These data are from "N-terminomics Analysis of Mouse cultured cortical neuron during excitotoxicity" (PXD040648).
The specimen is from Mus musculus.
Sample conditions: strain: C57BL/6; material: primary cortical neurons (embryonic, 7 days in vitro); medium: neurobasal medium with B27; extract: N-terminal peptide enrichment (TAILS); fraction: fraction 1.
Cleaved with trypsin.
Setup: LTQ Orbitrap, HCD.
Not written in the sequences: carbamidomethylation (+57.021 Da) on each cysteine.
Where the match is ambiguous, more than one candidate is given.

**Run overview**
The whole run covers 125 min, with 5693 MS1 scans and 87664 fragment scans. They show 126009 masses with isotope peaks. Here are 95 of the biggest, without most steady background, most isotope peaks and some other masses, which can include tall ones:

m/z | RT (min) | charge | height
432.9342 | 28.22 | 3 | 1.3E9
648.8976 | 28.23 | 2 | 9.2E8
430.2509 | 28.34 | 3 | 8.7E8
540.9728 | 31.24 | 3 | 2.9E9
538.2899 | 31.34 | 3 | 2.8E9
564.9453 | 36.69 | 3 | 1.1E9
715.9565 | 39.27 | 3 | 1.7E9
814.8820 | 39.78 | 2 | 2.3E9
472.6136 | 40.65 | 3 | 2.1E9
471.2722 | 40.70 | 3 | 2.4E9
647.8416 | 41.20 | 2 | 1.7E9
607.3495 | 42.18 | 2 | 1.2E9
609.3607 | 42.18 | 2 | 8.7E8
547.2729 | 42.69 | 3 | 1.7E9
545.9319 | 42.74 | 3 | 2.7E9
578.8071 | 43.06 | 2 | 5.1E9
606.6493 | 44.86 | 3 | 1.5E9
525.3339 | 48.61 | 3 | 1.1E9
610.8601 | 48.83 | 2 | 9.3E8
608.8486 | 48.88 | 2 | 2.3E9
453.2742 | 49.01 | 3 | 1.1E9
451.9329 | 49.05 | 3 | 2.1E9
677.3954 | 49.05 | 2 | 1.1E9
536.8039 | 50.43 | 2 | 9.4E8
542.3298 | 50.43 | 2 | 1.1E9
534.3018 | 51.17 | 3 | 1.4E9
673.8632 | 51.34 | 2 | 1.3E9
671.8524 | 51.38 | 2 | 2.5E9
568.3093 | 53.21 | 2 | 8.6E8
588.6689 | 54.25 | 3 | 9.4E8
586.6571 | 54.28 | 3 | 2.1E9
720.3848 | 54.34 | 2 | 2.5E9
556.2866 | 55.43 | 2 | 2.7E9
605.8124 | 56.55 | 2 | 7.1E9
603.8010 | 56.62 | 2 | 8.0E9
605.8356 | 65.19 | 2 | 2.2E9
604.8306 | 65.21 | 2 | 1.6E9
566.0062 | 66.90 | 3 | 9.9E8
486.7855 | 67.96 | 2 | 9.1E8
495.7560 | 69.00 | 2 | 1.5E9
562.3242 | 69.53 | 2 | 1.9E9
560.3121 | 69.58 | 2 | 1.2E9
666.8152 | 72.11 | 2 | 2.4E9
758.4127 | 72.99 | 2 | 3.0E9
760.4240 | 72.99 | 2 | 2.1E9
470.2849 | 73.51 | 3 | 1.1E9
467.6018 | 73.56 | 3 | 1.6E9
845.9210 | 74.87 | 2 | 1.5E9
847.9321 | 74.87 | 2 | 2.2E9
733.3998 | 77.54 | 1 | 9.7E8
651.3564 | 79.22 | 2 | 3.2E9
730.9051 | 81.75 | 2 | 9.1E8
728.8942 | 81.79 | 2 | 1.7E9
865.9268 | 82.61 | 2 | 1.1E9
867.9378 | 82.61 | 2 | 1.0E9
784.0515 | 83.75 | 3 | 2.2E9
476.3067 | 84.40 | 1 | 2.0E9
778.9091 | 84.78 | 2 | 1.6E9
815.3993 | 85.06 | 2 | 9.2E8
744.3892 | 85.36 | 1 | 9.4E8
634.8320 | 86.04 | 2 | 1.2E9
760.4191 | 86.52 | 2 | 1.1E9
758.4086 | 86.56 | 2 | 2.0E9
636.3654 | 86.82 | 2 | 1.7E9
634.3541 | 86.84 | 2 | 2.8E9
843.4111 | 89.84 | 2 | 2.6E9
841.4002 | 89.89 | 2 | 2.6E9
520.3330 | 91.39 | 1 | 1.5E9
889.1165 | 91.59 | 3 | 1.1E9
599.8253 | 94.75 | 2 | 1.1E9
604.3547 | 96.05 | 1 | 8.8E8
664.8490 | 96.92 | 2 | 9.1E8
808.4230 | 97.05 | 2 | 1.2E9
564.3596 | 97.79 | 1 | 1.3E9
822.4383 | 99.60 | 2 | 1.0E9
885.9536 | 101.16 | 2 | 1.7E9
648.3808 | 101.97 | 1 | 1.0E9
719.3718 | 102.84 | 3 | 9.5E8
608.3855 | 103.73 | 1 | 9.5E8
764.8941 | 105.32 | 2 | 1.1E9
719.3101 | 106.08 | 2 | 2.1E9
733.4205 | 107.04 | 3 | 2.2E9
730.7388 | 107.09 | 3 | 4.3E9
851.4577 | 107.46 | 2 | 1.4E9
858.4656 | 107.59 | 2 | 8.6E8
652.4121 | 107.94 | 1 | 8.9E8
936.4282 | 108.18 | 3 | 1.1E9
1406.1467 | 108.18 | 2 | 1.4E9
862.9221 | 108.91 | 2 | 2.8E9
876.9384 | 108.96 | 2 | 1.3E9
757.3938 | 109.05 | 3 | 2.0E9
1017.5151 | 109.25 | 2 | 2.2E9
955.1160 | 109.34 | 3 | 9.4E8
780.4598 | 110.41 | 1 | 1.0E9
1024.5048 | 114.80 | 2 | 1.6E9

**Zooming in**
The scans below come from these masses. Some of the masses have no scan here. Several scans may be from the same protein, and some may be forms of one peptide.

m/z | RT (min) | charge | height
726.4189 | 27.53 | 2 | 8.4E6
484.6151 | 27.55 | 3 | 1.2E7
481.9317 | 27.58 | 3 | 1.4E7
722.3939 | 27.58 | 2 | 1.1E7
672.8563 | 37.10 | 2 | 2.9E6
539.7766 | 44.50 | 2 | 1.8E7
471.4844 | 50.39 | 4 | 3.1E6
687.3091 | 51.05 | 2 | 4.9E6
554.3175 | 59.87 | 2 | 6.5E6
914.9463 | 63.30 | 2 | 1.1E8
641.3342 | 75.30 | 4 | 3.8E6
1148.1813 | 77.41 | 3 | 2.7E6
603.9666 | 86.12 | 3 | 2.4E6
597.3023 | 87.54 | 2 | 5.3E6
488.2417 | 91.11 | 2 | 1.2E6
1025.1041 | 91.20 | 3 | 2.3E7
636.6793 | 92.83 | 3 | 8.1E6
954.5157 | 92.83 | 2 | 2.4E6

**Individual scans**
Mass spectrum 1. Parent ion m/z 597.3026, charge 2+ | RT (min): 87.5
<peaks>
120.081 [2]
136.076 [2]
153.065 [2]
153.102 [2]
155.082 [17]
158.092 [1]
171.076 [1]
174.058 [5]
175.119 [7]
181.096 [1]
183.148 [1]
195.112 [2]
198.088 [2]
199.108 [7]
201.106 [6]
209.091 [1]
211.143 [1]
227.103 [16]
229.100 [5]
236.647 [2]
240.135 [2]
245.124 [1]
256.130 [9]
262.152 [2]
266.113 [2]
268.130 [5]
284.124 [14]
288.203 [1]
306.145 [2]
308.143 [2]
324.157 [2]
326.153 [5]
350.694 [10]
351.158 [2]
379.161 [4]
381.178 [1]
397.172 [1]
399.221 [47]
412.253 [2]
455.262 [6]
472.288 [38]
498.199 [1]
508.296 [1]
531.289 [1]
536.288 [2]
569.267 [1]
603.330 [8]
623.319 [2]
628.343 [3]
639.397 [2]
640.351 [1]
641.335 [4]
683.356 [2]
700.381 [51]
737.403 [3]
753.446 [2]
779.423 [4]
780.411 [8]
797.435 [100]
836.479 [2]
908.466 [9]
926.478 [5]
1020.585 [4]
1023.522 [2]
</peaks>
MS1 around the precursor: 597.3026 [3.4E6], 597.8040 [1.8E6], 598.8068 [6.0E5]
Peak labels: b2-18 = 153.065, int(GP) = 155.082, y1-17 = 158.092, b2 = 171.076, y1 = 175.119, int(PL-28) = 183.148, int(PP) = 195.112, int(PE-28) = 199.108, int(PM-28) = 201.106, int(PE-18) = 209.091, int(PL) = 211.143, int(PE) = 227.103, int(PM) = 229.100, a3 = 240.135, y2-17 = 245.124, y2 = 262.152, int(GPE-18) = 266.113, b3 = 268.130, int(GPE) = 284.124, int(PEP-18) = 306.145, int(PEP) = 324.157, int(PPM) = 326.153, y6(2+) = 350.694, b4-18 = 379.161, int(GPEP) = 381.178, b4 = 397.172, y7(2+) = 399.221, y4-17 = 455.262, y4 = 472.288, int(PPMPL) = 536.288, y5 = 603.330, int(PPMPLS) = 623.319, y6-17 = 683.356, y6 = 700.381, y7-18 = 779.423, y7-17 = 780.411, y7 = 797.435, y8-18 = 908.466, y8 = 926.478, y9 = 1023.522
Possible sequences:
  [Acetyl]-AGPEPPMPLSR	secure
From: RNA-binding region-containing protein 3 (Rnpc3, Q3UZ01)

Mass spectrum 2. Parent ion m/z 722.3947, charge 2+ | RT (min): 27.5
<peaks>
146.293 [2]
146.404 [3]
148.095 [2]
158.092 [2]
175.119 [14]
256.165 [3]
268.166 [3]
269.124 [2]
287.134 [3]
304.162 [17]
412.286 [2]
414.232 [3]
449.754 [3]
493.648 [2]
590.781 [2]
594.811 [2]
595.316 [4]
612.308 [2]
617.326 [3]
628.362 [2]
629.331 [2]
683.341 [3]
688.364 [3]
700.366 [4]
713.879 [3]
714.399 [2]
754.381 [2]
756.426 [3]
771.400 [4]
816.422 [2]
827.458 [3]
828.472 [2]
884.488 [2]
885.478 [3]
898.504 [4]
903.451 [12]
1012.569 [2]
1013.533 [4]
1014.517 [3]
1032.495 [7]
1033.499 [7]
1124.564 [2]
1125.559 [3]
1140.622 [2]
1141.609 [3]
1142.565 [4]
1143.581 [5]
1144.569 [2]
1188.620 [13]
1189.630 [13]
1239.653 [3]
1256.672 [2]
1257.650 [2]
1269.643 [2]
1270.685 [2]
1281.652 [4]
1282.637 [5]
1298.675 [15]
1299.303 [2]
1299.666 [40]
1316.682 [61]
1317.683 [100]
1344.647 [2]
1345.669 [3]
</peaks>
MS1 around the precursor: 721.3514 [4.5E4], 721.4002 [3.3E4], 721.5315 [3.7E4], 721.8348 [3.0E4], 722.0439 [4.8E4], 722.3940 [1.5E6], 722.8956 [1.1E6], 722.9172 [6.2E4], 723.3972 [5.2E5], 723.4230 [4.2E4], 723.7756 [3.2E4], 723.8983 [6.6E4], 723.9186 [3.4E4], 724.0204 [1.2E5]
Peak labels: y1-17 = 158.092, y1 = 175.119, b2 = 256.165, y2-17 = 287.134, y2 = 304.162, b3 = 412.286, b7(2+) = 414.232, b8(2+) = 449.754, y10(2+) = 594.811, y5 = 617.326, b5 = 628.362, y6 = 688.364, precursor-17(2+) = 713.879, b6 = 756.426, y7 = 816.422, b7 = 827.458, b8 = 898.504, y8 = 903.451, y9 = 1032.495, y9 13C = 1033.499, b10 = 1140.622, y10 = 1188.620, y10 13C = 1189.630, y11-18 = 1298.675, y11-17 = 1299.666, y11 = 1316.682
Possible sequences:
  [Dimethyl]-VQK[Dimethyl]ESQAALEER	probable
From: Protein O-GlcNAcase (Oga, Q9EQQ9)

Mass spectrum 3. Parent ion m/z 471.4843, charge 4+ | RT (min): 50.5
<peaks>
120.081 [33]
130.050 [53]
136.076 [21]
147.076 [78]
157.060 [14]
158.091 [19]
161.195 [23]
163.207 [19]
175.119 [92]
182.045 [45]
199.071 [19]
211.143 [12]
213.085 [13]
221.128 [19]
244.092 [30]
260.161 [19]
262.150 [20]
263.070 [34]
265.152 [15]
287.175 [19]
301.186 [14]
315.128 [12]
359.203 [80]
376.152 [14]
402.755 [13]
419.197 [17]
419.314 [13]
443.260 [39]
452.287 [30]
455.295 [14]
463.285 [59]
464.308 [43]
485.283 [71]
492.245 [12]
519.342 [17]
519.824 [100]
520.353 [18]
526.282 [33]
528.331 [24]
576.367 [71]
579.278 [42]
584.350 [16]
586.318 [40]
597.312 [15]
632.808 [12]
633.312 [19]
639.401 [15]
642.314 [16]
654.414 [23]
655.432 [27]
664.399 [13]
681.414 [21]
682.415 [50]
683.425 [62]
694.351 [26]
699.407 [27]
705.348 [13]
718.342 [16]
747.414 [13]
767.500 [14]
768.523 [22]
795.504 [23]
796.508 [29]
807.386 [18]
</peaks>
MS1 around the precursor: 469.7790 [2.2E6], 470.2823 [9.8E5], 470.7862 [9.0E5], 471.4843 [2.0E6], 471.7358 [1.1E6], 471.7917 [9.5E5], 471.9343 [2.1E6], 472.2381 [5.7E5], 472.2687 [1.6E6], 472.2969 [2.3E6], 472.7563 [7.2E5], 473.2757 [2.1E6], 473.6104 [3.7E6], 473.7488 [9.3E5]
Peak labels: imm F = 120.081, imm Y = 136.076, y1-17 = 158.091, y1 = 175.119, y2 = 262.150, b3 = 301.186, y3 = 359.203, b5 = 579.278, b12(2+) = 705.348, b7 = 807.386
Possible sequences:
  SGK[Dimethyl]YDLDFK[Dimethyl]SPDDPSR	outside chance
From: Alpha-enolase (Eno1, P17182), if the peptide is right

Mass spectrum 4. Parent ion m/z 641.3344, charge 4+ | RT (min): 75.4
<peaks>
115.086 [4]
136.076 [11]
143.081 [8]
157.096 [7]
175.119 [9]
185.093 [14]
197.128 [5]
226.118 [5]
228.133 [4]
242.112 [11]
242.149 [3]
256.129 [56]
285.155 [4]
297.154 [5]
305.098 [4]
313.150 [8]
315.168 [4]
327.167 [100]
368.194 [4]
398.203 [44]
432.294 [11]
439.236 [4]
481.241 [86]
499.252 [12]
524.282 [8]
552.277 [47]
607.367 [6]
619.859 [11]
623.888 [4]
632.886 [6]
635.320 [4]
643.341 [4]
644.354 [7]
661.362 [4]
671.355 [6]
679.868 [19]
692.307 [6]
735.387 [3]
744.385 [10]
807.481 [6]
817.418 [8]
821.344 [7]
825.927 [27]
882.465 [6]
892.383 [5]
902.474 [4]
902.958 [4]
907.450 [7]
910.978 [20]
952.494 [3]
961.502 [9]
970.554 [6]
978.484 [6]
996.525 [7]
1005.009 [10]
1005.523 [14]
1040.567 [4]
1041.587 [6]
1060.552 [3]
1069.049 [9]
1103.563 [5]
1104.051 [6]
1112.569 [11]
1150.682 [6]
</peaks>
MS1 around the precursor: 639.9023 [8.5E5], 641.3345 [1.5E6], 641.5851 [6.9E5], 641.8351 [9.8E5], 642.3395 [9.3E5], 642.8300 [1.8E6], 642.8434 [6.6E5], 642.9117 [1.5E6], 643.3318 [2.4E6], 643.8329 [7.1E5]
Peak labels: a2 = 115.086, imm Y = 136.076, b2 = 143.081, y1 = 175.119, int(PSG) = 242.112, b3 = 242.149, int(PSGA) = 313.150, y3 = 432.294, y5-18 = 643.341, y10(2+) = 644.354, y5 = 661.362, y11-17(2+) = 671.355, y11(2+) = 679.868, y12-18(2+) = 735.387, y12(2+) = 744.385, y13-17(2+) = 817.418, y13(2+) = 825.927, y14(2+) = 882.465, y15-17(2+) = 902.474, y15(2+) = 910.978, y16-18(2+) = 952.494, y16(2+) = 961.502, y17(2+) = 1005.009, y19-17(2+) = 1060.552, y19(2+) = 1069.049, y20-18(2+) = 1103.563, y20-17(2+) = 1104.051, y20(2+) = 1112.569
Possible sequences:
  AAVPSGASTGIYEALELRDNDK[Dimethyl]TR	probable
From: Alpha-enolase (Eno1, P17182)

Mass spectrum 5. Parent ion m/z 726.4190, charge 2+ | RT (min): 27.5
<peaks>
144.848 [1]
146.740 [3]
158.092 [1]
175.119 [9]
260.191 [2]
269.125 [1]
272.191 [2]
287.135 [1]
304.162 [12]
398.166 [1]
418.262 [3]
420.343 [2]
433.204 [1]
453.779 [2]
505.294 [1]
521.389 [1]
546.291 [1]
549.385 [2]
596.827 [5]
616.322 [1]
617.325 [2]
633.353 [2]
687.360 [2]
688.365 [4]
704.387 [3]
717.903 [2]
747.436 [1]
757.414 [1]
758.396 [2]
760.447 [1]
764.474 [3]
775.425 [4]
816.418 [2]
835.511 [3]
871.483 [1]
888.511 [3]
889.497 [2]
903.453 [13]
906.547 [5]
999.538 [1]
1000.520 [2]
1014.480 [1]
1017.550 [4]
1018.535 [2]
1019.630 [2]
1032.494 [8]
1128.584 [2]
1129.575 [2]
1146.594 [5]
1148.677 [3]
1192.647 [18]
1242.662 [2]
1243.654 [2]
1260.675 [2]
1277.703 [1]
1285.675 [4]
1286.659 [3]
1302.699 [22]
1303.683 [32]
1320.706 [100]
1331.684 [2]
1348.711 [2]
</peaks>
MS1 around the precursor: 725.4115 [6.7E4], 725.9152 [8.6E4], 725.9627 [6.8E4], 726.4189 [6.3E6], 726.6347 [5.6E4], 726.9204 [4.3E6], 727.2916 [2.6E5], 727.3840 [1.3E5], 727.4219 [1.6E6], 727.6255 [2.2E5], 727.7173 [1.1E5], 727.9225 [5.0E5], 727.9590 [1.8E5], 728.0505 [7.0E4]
Against scan 2, this peptide measures about 8.05 Da heavier. Shared peaks include that scan's y1, y2, y5, y6, y7, y8 and y9. Shifted by that mass, divided by the ion's charge: scan 2's b3 to 420.343, b6 to 764.474, b7 to 835.511, b7(2+) to 418.262, b8 to 906.547.
Peak labels: y1-17 = 158.092, y1 = 175.119, b2 = 260.191, y2-17 = 287.135, y2 = 304.162, b7(2+) = 418.262, b3 = 420.343, y3 = 433.204, b8(2+) = 453.779, int(QK[Dimethyl:2H(4)]ES) = 505.294, a4 = 521.389, y4 = 546.291, b4 = 549.385, y10(2+) = 596.827, y5 = 617.325, y6 = 688.365, precursor-17(2+) = 717.903, b6 = 764.474, y7 = 816.418, b7 = 835.511, y8 = 903.453, b8 = 906.547, y9-18 = 1014.480, b9 = 1019.630, y9 = 1032.494, b10 = 1148.677, y10 = 1192.647, y11-18 = 1302.699, y11-17 = 1303.683, y11 = 1320.706
Possible sequences:
  [Dimethyl:2H(4)]-VQK[Dimethyl:2H(4)]ESQAALEER	probable
From: Protein O-GlcNAcase (Oga, Q9EQQ9)

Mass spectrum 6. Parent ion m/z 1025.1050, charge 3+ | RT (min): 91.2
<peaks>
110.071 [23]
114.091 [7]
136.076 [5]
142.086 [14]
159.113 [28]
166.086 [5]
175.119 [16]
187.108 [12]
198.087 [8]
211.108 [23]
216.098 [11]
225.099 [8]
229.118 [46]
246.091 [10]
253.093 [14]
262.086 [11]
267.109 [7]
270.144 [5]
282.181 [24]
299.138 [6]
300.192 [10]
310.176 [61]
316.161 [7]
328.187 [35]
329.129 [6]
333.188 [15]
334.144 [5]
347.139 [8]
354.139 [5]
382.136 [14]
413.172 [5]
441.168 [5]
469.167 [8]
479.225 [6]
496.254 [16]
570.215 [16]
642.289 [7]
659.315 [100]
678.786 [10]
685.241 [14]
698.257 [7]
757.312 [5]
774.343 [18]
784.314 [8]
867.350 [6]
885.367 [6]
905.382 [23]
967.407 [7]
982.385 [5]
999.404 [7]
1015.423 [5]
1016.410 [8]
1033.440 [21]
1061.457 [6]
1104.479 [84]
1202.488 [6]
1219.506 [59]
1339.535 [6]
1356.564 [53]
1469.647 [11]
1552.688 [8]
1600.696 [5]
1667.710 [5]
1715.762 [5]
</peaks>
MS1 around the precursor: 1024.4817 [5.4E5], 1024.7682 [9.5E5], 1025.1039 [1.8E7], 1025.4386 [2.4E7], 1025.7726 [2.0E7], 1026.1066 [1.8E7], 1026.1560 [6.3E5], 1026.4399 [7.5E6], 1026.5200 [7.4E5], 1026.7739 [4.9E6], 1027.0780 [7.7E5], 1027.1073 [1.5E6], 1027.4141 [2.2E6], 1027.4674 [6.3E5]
Peak labels: imm H = 110.071, a1 = 114.091, imm Y = 136.076, b1 = 142.086, int(SV-28) = 159.113, y1 = 175.119, int(SV) = 187.108, int(NT-18) = 198.087, b2-18 = 211.108, int(NT) = 216.098, int(SH) = 225.099, b2 = 229.118, int(MN) = 246.091, int(HD) = 253.093, int(HE) = 267.109, a3 = 300.192, b3-18 = 310.176, y3-17 = 316.161, b3 = 328.187, int(MNT-18) = 329.129, y3 = 333.188, int(MNT) = 347.139, int(SHE) = 354.139, int(HED) = 382.136, int(SHED) = 469.167, y4-17 = 479.225, y4 = 496.254, y5-17 = 642.289, y5 = 659.315, y11(2+) = 678.786, y6-17 = 757.312, y6 = 774.343, y7 = 905.382, y16-64(2+) = 967.407, y16(2+) = 999.404, y8-18 = 1015.423, y8-17 = 1016.410, y8 = 1033.440, y9 = 1104.479, y10-17 = 1202.488, y10 = 1219.506, y11-17 = 1339.535, y11 = 1356.564, y12 = 1469.647, y13-64 = 1552.688, y14-64 = 1667.710
Possible sequences:
  [Acetyl]-VSVMNTVDTSHEDM[Oxidation]IHDAQMDYYGTR	favoured
  [Acetyl]-VSVM[Oxidation]NTVDTSHEDMIHDAQMDYYGTR	outside chance
Localization is not certain.
From: Protein SEC13 homolog (Sec13, Q9D1M0)

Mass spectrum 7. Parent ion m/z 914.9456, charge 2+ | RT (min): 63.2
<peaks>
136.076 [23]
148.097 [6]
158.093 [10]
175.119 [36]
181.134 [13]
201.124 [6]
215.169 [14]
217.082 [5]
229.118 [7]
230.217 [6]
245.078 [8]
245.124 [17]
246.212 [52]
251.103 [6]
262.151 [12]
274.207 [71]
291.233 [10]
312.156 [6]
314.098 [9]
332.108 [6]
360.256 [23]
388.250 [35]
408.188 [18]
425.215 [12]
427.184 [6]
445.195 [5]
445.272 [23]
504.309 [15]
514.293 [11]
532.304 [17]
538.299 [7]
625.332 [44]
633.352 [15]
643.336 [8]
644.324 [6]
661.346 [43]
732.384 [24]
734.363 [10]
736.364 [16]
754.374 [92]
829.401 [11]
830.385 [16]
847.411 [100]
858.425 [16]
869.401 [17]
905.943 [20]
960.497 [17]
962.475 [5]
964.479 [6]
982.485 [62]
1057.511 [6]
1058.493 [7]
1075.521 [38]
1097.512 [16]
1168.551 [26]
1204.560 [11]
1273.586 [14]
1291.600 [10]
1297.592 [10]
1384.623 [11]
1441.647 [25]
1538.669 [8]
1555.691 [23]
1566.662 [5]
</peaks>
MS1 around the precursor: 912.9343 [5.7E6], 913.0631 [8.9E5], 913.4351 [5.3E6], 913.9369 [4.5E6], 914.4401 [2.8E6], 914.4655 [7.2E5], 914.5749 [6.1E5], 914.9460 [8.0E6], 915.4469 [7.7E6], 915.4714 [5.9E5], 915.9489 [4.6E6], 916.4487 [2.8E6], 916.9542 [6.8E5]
Peak labels: imm Y = 136.076, y1-17 = 158.093, y1 = 175.119, int(SL) = 201.124, int(ES) = 217.082, int(DI) = 229.118, int(DE) = 245.078, y2-17 = 245.124, int(YS) = 251.103, y2 = 262.151, int(DES-18) = 314.098, int(DES) = 332.108, y3-17 = 408.188, y3 = 425.215, int(IDES) = 445.195, y4 = 538.299, y5 = 625.332, y6-18 = 736.364, y6 = 754.374, y7 = 869.401, precursor-18(2+) = 905.943, y8-18 = 964.479, y8 = 982.485, b9-17 = 1058.493, b9 = 1075.521, y9 = 1097.512, b10 = 1204.560, b11-18 = 1273.586
Possible sequences:
  SK[Methyl]NKEMDIDESLYSR	outside chance
  SKNK[Methyl]EMDIDESLYSR	outside chance
  SKNKE[Methyl]MDIDESLYSR	outside chance
Localization is not certain.
From: Ubiquitin-like modifier-activating enzyme 1 Y (Uba1y, P31254)

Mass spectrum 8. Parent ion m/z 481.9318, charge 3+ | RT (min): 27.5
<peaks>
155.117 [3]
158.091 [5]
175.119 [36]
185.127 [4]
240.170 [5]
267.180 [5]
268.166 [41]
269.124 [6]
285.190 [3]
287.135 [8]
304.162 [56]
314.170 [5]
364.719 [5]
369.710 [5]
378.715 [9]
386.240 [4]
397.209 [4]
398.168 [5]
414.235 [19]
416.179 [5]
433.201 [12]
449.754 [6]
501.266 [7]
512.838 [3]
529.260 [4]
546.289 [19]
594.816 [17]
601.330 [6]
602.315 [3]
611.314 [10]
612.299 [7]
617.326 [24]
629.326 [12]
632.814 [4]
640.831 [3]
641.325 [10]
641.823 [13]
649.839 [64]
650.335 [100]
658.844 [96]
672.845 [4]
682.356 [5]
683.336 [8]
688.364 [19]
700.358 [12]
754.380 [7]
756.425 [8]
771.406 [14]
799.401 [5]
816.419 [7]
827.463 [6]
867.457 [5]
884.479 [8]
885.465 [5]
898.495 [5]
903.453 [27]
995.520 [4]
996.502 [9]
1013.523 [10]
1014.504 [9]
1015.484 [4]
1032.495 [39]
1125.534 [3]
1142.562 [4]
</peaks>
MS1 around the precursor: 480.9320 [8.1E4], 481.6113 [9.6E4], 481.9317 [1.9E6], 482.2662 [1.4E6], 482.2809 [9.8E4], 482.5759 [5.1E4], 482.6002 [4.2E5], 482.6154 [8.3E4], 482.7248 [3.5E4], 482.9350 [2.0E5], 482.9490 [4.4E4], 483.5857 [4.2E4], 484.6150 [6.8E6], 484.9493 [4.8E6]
The same neutral mass as scan 2, in a different charge state and at about the same time. Shared peaks include that scan's y1, y2, y5, y6, y7, y8, y9 and y10(2+).
Peak labels: y1-17 = 158.091, y1 = 175.119, int(AL) = 185.127, int(QK[Dimethyl]) = 285.190, y2-17 = 287.135, y2 = 304.162, int(ALE) = 314.170, b6-18(2+) = 369.710, b6(2+) = 378.715, b7(2+) = 414.235, y3-17 = 416.179, y3 = 433.201, b8(2+) = 449.754, int(QK[Dimethyl]ES) = 501.266, y4-17 = 529.260, y4 = 546.289, y10(2+) = 594.816, y5 = 617.326, y11-18(2+) = 649.839, y11-17(2+) = 650.335, y11(2+) = 658.844, y6 = 688.364, b6 = 756.425, y7-17 = 799.401, y7 = 816.419, b7 = 827.463, b8 = 898.495, y8 = 903.453, y9 = 1032.495
Possible sequences:
  [Dimethyl]-VQK[Dimethyl]ESQAALEER	probable
From: Protein O-GlcNAcase (Oga, Q9EQQ9)

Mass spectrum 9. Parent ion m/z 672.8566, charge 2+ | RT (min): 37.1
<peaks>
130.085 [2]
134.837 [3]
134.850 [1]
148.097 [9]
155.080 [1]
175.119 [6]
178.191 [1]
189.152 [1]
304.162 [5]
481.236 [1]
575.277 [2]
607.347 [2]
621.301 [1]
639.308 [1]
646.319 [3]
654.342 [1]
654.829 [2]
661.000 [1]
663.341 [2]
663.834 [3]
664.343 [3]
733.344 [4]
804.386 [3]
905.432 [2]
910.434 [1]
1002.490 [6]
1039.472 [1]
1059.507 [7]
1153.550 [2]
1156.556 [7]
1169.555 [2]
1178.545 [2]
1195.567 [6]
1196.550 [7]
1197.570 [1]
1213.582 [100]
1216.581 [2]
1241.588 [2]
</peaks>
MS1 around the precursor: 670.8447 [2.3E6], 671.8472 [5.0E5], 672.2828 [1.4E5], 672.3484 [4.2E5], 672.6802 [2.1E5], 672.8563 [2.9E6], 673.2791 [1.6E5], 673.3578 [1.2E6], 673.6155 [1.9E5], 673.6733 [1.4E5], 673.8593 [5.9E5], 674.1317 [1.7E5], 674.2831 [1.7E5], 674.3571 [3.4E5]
Peak labels: int(GP) = 155.080, y1 = 175.119, b2 = 189.152, y2 = 304.162, y5 = 575.277, y6 = 646.319, precursor-17(2+) = 664.343, y7 = 733.344, y8 = 804.386, y9 = 905.432, y10 = 1002.490, y11 = 1059.507, y12 = 1156.556, y13-18 = 1195.567, y13-17 = 1196.550, y13 = 1213.582
Possible sequences:
  [Dimethyl:2H(4)]-VGPGPTASAAAEER	probable
From: Cytoskeleton-associated protein 2-like (Ckap2l, Q7TS74)

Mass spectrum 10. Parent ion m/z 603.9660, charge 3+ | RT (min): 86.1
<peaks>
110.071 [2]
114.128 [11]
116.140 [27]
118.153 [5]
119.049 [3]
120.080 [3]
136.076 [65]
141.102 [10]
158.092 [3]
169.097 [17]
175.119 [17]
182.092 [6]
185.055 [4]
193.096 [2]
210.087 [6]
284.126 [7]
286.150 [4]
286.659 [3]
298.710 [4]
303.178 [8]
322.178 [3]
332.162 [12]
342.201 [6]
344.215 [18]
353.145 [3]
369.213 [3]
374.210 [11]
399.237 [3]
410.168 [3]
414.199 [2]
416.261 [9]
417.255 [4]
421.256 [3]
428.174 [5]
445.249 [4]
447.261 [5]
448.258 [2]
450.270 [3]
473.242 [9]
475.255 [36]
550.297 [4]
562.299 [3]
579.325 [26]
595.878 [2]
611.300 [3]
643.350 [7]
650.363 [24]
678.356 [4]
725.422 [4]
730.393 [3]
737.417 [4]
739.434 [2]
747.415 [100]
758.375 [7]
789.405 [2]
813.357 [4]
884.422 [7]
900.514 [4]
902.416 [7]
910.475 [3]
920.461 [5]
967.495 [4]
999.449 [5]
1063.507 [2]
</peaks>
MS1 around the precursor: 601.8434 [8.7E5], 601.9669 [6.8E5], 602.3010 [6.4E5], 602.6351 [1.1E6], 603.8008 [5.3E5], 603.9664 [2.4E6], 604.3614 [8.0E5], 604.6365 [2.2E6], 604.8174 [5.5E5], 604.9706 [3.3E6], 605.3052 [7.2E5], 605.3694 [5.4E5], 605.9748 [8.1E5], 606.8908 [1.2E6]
Peak labels: a1 = 114.128, imm Y = 136.076, int(PA-28) = 141.102, y1-17 = 158.092, int(PA) = 169.097, y1 = 175.119, int(PAD) = 284.126, y3-17 = 286.150, y3 = 303.178, int(YPA) = 332.162, b3 = 342.201, y7(2+) = 374.210, y4-17 = 399.237, y4 = 416.261, int(PADSG) = 428.174, a4 = 445.249, b4 = 473.242, y5-17 = 562.299, y5 = 579.325, y6 = 650.363, y7-17 = 730.393, y7 = 747.415, y8 = 910.475, y9 = 967.495
Possible sequences:
  [Dimethyl]-LAEMPADSGYPAYLGAR	probable
From: V-type proton ATPase catalytic subunit A (Atp6v1a, P50516)

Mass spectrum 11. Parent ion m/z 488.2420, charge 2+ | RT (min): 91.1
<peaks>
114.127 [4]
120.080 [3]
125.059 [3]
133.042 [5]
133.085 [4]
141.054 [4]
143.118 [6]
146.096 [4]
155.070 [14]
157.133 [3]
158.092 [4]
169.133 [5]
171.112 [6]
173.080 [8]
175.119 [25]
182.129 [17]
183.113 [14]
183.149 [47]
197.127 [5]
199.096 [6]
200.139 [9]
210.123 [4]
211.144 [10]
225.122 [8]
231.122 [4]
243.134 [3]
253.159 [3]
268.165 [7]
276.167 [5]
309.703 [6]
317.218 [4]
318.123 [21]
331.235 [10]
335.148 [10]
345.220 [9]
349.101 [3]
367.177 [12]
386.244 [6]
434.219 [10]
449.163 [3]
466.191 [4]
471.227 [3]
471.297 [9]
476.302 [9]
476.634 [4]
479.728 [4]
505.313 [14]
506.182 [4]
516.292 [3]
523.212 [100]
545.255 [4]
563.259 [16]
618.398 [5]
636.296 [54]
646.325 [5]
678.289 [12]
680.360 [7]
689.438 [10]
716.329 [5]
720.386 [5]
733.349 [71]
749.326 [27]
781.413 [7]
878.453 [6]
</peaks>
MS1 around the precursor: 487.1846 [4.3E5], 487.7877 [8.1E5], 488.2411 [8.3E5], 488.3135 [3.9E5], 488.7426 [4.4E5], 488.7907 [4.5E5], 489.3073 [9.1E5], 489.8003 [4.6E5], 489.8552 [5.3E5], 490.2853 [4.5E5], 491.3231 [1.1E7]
Peak labels: imm C(cam) = 133.042, int(IG-28) = 143.118, y1-17 = 158.092, int(IG) = 171.112, y1 = 175.119, int(LP-28) = 183.149, int(LP) = 211.144, b2-18 = 225.122, b2 = 243.134, int(PIG) = 268.165, y2-17 = 318.123, y2 = 335.148, int(GMC) = 349.101, y6(2+) = 367.177, y3-17 = 449.163, y3 = 466.191, precursor-17(2+) = 479.728, y4-17 = 506.182, y4 = 523.212, y5 = 636.296, y6-17 = 716.329, y6 = 733.349
Possible sequences:
  [Acetyl]-SLPIGMCR	secure
From: Putative monooxygenase p33MONOX (P33monox, Q9DBN4)

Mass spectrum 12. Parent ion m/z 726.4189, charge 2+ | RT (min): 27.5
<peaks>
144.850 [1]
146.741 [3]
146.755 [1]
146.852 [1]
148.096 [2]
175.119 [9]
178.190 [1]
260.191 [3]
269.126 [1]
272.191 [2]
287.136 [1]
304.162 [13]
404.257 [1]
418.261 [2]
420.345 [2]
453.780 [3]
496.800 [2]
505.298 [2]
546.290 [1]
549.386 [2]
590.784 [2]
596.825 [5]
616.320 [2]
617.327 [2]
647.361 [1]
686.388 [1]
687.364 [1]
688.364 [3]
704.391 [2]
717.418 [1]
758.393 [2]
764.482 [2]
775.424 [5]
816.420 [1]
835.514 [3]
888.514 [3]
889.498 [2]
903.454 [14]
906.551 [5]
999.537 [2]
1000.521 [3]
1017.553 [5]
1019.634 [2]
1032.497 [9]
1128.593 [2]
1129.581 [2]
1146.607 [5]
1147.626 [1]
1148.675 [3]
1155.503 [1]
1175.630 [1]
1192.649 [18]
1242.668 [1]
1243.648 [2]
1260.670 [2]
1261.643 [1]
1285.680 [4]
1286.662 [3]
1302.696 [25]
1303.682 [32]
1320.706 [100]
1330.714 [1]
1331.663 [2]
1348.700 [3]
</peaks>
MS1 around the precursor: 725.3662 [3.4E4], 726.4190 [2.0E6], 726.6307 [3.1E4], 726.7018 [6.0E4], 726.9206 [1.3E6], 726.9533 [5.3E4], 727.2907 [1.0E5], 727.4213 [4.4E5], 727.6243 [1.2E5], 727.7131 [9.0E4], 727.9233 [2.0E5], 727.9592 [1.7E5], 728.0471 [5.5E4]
The same precursor as scan 5 and at about the same time. Shared peaks include that scan's y5, y6, y7, y8, y9, y10, y10(2+) and y11.
Peak labels: y1 = 175.119, b2 = 260.191, y2-17 = 287.136, y2 = 304.162, b7(2+) = 418.261, b3 = 420.345, b8(2+) = 453.780, y4 = 546.290, b4 = 549.386, y10(2+) = 596.825, y5 = 617.327, y6 = 688.364, precursor-18(2+) = 717.418, b6 = 764.482, y7 = 816.420, b7 = 835.514, y8 = 903.454, b8 = 906.551, b9 = 1019.634, y9 = 1032.497, b10 = 1148.675, y10-17 = 1175.630, y10 = 1192.649, y11-18 = 1302.696, y11-17 = 1303.682, y11 = 1320.706
Possible sequences:
  [Dimethyl:2H(4)]-VQK[Dimethyl:2H(4)]ESQAALEER	probable
From: Protein O-GlcNAcase (Oga, Q9EQQ9)

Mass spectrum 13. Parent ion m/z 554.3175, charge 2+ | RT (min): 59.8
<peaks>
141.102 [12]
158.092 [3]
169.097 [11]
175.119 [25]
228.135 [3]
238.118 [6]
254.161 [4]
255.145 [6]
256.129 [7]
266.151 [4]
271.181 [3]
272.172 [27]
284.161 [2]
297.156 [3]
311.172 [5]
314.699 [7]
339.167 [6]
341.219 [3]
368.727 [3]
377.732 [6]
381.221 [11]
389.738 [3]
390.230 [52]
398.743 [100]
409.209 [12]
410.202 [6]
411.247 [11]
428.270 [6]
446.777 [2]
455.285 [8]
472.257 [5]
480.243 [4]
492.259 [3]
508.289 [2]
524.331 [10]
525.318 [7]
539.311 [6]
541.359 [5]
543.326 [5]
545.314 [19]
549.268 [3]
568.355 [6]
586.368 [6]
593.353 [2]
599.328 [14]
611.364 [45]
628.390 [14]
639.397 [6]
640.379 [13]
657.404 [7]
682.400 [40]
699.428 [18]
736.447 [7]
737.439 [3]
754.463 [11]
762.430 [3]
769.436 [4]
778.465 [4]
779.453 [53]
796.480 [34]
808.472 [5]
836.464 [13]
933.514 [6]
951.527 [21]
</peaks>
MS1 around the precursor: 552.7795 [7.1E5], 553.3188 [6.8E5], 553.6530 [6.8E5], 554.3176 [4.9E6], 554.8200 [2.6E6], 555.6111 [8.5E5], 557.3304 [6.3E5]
Peak labels: int(PA-28) = 141.102, y1-17 = 158.092, int(PA) = 169.097, y1 = 175.119, int(PAS-18) = 238.118, y2-18 = 254.161, y2-17 = 255.145, int(PAS) = 256.129, y2 = 272.172, a3 = 284.161, y5(2+) = 314.699, y7-18(2+) = 389.738, y7-17(2+) = 390.230, y7(2+) = 398.743, b4 = 409.209, y3-17 = 411.247, y3 = 428.270, y8-17(2+) = 446.777, y8(2+) = 455.285, b5 = 480.243, y4-17 = 524.331, int(PASIR) = 525.318, y4 = 541.359, precursor-18(2+) = 545.314, b6-18 = 549.268, y5-17 = 611.364, y5 = 628.390, y6-17 = 682.400, y6 = 699.428, y7-18 = 778.465, y7-17 = 779.453, y7 = 796.480, a8 = 808.472, b8 = 836.464, b9 = 933.514
Possible sequences:
  [Gln->pyro-Glu]-QSLPASIRPR	secure
From: MAP7 domain-containing protein 1 (Map7d1, A2AJI0)

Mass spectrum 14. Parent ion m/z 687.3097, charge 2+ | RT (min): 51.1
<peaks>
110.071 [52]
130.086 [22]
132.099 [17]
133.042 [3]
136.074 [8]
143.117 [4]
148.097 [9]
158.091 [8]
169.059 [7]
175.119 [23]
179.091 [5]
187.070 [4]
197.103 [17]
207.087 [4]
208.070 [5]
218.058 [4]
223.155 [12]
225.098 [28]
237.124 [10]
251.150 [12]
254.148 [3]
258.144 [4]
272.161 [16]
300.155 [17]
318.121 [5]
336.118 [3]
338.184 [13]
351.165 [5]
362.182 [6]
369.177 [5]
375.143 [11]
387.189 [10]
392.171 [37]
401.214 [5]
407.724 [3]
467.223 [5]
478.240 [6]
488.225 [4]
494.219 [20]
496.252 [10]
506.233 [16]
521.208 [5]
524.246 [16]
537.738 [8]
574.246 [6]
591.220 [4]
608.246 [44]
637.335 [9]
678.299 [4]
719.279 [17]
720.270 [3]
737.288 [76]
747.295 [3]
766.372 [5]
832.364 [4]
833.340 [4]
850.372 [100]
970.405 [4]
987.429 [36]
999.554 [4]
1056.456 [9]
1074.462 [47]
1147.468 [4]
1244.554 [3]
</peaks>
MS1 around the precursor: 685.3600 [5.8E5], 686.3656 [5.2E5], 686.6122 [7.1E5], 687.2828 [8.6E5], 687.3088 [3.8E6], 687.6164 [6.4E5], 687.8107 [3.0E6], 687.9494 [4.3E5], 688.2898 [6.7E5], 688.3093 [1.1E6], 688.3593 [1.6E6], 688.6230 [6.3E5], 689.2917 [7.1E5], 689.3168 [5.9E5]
Peak labels: imm H = 110.071, imm C(cam) = 133.042, y1-17 = 158.091, b2-18 = 169.059, y1 = 175.119, b2 = 187.070, int(SH-28) = 197.103, int(SH-18) = 207.087, int(GC) = 218.058, int(HL-28) = 223.155, int(SH) = 225.098, int(HL) = 251.150, int(GLS) = 258.144, a3 = 272.161, b3 = 300.155, y2-17 = 318.121, int(LSH) = 338.184, b4-18 = 369.177, y3-17 = 375.143, b4 = 387.189, y3 = 392.171, int(SHLE) = 467.223, y8(2+) = 494.219, a5 = 496.252, b5-18 = 506.233, b5 = 524.246, y9(2+) = 537.738, y5-17 = 591.220, y5 = 608.246, b6 = 637.335, precursor-18(2+) = 678.299, y6-18 = 719.279, y6 = 737.288, b7 = 766.372, y7-18 = 832.364, y7-17 = 833.340, y7 = 850.372, y8-17 = 970.405, y8 = 987.429, y9-18 = 1056.456, y9 = 1074.462
Possible sequences:
  [Acetyl]-SGLSHLESEGCR	secure
From: Uncharacterized protein C3orf38 homolog (Q3TTL0)

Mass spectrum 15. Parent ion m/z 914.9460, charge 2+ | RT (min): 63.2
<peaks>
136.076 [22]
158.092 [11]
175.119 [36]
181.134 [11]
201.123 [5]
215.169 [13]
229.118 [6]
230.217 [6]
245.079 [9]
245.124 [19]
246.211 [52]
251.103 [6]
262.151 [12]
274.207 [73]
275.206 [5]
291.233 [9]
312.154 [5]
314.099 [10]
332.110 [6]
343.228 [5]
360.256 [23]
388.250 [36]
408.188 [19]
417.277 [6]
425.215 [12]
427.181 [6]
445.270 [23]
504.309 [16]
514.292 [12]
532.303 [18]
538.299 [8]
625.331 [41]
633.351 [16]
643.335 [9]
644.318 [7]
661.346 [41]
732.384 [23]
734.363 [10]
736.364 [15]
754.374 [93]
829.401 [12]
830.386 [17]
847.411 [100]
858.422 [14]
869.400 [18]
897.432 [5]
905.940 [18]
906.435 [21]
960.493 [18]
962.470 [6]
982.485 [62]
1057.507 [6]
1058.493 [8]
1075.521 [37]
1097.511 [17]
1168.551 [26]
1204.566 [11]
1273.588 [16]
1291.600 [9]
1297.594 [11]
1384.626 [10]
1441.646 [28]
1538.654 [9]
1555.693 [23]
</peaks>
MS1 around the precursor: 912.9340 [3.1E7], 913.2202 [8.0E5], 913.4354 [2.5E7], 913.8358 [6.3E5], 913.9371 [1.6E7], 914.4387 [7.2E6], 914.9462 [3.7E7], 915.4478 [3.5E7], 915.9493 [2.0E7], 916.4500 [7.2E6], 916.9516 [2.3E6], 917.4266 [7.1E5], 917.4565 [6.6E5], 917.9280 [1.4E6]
Peak labels: imm Y = 136.076, y1-17 = 158.092, y1 = 175.119, int(SL) = 201.123, int(DI) = 229.118, int(DE) = 245.079, y2-17 = 245.124, int(YS) = 251.103, y2 = 262.151, int(DES-18) = 314.099, int(DES) = 332.110, y3-17 = 408.188, y3 = 425.215, y4 = 538.299, y5 = 625.331, y6-18 = 736.364, y6 = 754.374, y7 = 869.400, precursor-18(2+) = 905.940, precursor-17(2+) = 906.435, y8 = 982.485, b9-18 = 1057.507, b9-17 = 1058.493, y9 = 1097.511
Possible sequences:
  SK[Methyl]NKEMDIDESLYSR	outside chance
  SKNK[Methyl]EMDIDESLYSR	outside chance
  SKNKE[Methyl]MDIDESLYSR	outside chance
Localization is not certain.
From: Ubiquitin-like modifier-activating enzyme 1 Y (Uba1y, P31254)

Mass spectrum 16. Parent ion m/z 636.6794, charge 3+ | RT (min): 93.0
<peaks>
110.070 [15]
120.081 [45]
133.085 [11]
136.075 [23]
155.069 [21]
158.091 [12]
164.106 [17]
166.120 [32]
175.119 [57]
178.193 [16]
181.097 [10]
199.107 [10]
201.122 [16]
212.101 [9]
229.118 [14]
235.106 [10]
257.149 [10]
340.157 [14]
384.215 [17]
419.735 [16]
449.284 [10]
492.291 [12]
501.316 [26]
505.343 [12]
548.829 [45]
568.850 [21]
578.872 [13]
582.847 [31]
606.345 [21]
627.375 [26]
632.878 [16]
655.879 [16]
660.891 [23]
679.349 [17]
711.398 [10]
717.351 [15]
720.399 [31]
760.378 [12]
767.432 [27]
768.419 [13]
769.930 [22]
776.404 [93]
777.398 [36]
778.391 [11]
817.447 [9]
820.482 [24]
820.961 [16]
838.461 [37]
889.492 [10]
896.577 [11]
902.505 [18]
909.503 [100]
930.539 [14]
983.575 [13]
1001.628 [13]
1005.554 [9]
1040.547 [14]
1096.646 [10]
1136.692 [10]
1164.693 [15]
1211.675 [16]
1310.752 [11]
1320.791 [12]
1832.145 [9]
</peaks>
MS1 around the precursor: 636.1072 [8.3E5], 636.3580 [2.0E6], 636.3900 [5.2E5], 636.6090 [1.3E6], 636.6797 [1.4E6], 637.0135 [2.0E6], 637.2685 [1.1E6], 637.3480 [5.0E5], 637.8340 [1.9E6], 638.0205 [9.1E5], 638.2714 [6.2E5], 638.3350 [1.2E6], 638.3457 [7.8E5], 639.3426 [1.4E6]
Peak labels: imm F = 120.081, imm Y = 136.075, y1-17 = 158.091, y1 = 175.119, y4 = 492.291, y9(2+) = 548.829, y10(2+) = 606.345, y11(2+) = 655.879, b7-18 = 679.349, y12-18(2+) = 711.398, y12(2+) = 720.399, y13(2+) = 769.930, y8 = 983.575, y9 = 1096.646, y10 = 1211.675, y11 = 1310.752
Possible sequences:
  GNPTVEVDLYTAK[Dimethyl]GLFR	probable
From: Alpha-enolase (Eno1, P17182) (or a close relative)

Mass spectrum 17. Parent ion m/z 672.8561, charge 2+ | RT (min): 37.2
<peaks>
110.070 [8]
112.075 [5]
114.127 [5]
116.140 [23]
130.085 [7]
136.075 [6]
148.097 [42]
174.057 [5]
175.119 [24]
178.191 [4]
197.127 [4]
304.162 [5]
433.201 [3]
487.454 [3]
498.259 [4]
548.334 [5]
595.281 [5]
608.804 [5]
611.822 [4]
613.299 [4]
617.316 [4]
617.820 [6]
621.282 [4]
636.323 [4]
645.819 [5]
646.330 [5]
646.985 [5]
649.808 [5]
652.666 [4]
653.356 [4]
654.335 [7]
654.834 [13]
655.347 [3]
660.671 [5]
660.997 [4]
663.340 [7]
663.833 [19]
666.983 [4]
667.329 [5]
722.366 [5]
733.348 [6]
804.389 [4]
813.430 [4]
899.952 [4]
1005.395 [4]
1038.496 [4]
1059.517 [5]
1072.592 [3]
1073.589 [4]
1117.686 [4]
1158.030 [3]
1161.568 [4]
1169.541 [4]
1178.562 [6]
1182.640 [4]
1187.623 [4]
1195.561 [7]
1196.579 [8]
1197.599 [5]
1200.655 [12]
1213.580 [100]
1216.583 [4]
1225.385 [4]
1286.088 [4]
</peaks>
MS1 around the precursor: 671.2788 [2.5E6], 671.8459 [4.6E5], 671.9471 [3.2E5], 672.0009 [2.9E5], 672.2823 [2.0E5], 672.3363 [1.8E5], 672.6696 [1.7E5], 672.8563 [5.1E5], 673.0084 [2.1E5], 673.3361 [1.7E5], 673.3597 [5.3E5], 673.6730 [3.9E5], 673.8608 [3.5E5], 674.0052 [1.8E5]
Same precursor as scan 9 and at about the same time. The peaks in common include that scan's y1, y2, y7, y8, y11 and y13.
Peak labels: y1 = 175.119, y2 = 304.162, y3 = 433.201, y7 = 733.348, y8 = 804.389, y11 = 1059.517, y13-18 = 1195.561, y13 = 1213.580
Possible sequences:
  [Dimethyl:2H(4)]-VGPGPTASAAAEER	probable
From: Cytoskeleton-associated protein 2-like (Ckap2l, Q7TS74)

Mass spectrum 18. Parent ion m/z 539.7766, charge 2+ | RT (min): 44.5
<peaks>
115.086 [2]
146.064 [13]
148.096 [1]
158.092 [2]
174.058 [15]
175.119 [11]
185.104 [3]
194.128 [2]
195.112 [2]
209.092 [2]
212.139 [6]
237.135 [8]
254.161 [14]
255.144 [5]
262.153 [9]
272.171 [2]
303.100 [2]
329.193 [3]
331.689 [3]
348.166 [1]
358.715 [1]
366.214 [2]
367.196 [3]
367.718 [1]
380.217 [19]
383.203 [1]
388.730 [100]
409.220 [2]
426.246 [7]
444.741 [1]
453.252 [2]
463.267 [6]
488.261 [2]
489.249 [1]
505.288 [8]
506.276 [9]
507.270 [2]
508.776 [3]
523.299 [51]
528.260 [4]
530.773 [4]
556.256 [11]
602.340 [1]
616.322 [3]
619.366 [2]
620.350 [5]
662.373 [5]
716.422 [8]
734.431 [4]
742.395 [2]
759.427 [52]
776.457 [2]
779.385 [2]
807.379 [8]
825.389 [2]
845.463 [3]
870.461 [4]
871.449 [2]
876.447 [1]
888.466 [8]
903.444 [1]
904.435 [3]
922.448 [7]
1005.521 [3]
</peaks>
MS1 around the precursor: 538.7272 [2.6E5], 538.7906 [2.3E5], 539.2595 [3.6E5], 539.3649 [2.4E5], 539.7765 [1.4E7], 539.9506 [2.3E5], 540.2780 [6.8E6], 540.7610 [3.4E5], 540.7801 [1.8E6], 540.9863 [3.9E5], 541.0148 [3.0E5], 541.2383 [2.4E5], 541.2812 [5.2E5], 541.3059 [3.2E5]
Peak labels: a1 = 146.064, y1-17 = 158.092, b1 = 174.058, y1 = 175.119, int(PP) = 195.112, y2-18 = 254.161, y2-17 = 255.144, y5(2+) = 262.153, y2 = 272.171, b2 = 303.100, y3 = 329.193, y6-17(2+) = 331.689, y7-17(2+) = 380.217, int(EPR) = 383.203, y7(2+) = 388.730, y4-17 = 409.220, y4 = 426.246, y8-17(2+) = 444.741, y8(2+) = 453.252, int(PRPPG) = 505.288, y5-17 = 506.276, y5 = 523.299, a4 = 528.260, precursor-18(2+) = 530.773, b4 = 556.256, int(PRPPGP) = 602.340, y6-17 = 662.373, y7-17 = 759.427, y7 = 776.457, a7 = 779.385, b7 = 807.379, y8-17 = 888.466, b8 = 904.435
Possible sequences:
  [Acetyl]-MEPRPPGPR	secure
From: Zinc finger protein 385A (Zfp385a, A0A2R8VHX5)

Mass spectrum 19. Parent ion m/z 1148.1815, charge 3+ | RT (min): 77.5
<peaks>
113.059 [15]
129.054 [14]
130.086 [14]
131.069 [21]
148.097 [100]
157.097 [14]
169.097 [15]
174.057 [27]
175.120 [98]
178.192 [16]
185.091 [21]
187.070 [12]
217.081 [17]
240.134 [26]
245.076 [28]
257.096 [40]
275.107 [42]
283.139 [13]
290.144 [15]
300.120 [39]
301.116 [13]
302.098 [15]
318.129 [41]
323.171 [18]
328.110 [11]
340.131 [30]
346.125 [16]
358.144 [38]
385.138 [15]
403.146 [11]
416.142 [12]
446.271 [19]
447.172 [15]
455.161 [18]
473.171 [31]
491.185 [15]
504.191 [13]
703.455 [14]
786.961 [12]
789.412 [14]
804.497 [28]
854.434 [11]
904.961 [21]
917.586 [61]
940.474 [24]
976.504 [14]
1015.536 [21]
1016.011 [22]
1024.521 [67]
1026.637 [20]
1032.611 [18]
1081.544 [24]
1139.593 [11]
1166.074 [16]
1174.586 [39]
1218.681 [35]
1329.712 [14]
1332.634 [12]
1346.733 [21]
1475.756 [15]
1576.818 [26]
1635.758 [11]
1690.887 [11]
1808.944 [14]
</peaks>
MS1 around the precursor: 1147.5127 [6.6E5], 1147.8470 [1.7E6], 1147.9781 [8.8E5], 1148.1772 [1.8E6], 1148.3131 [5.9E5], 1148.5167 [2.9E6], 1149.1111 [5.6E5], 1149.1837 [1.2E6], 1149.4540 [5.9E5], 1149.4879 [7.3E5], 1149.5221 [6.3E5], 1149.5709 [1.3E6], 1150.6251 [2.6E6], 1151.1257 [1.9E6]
Peak labels: y1 = 175.120, int(PAA) = 240.134, int(NPA) = 283.139, y2 = 290.144, int(TTD-18) = 300.120, int(NGE) = 301.116, int(DEG) = 302.098, int(TTD) = 318.129, int(TDE) = 346.125, int(TDEG) = 403.146, y3 = 446.271, int(TTDE) = 447.172, y5 = 703.455, y6 = 804.497, y14(2+) = 854.434, y15(2+) = 904.961, y7 = 917.586, y16(2+) = 940.474, y18-17(2+) = 1016.011, y18(2+) = 1024.521, y8 = 1032.611, y19(2+) = 1081.544, y21-17(2+) = 1166.074, y21(2+) = 1174.586, y10 = 1218.681, y11-17 = 1329.712, y11 = 1346.733, y12 = 1475.756, y13 = 1576.818
Possible sequences:
  [Dimethyl]-M[Oxidation]TTDEGTSNNGENPAATMTEQGEDITTK[Dimethyl]K[Dimethyl]DR	probable
From: Peptidyl-prolyl cis-trans isomerase FKBP5 (Fkbp5, Q64378)

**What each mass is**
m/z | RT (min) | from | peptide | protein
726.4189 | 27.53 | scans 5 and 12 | [Dimethyl:2H(4)]-VQK[Dimethyl:2H(4)]ESQAALEER | Oga
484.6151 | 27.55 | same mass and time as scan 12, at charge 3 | [Dimethyl:2H(4)]-VQK[Dimethyl:2H(4)]ESQAALEER | Oga
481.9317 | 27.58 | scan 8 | [Dimethyl]-VQK[Dimethyl]ESQAALEER | Oga
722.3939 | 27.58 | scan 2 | [Dimethyl]-VQK[Dimethyl]ESQAALEER | Oga
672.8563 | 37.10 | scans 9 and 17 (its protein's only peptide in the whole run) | [Dimethyl:2H(4)]-VGPGPTASAAAEER | Ckap2l (rests on one peptide)
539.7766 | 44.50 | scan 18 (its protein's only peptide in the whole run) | [Acetyl]-MEPRPPGPR | Zfp385a (rests on one peptide)
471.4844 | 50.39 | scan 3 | SGK[Dimethyl]YDLDFK[Dimethyl]SPDDPSR (only a guess) | Eno1, if the peptide is right
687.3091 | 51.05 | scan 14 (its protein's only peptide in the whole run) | [Acetyl]-SGLSHLESEGCR | Uncharacterized protein C3orf38 homolog (Q3TTL0) (rests on one peptide)
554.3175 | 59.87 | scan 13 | [Gln->pyro-Glu]-QSLPASIRPR | Map7d1
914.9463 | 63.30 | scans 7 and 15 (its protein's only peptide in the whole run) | SK[Methyl]NKEMDIDESLYSR (site uncertain) | Uba1y (rests on one peptide)
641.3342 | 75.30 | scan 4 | AAVPSGASTGIYEALELRDNDK[Dimethyl]TR | Eno1
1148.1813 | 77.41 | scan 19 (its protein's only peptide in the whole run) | [Dimethyl]-M[Oxidation]TTDEGTSNNGENPAATMTEQGEDITTK[Dimethyl]K[Dimethyl]DR | Fkbp5 (rests on one peptide)
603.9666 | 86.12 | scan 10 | [Dimethyl]-LAEMPADSGYPAYLGAR | Atp6v1a
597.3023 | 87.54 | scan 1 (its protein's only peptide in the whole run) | [Acetyl]-AGPEPPMPLSR | Rnpc3 (rests on one peptide)
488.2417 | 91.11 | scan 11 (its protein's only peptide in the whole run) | [Acetyl]-SLPIGMCR | P33monox (rests on one peptide)
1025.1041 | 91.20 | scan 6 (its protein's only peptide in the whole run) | [Acetyl]-VSVMNTVDTSHEDM[Oxidation]IHDAQMDYYGTR (site uncertain) | Sec13 (rests on one peptide)
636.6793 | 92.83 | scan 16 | GNPTVEVDLYTAK[Dimethyl]GLFR | Eno1 (or a close relative)
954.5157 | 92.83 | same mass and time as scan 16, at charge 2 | GNPTVEVDLYTAK[Dimethyl]GLFR | Eno1 (or a close relative)

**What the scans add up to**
- Scans 4 and 16: 2 peptides of Alpha-enolase (Eno1, P17182). These scans cover residues 16-56 of its 434 residues. 1 of the peptides could also come from a close relative. Scan 3 may belong here too.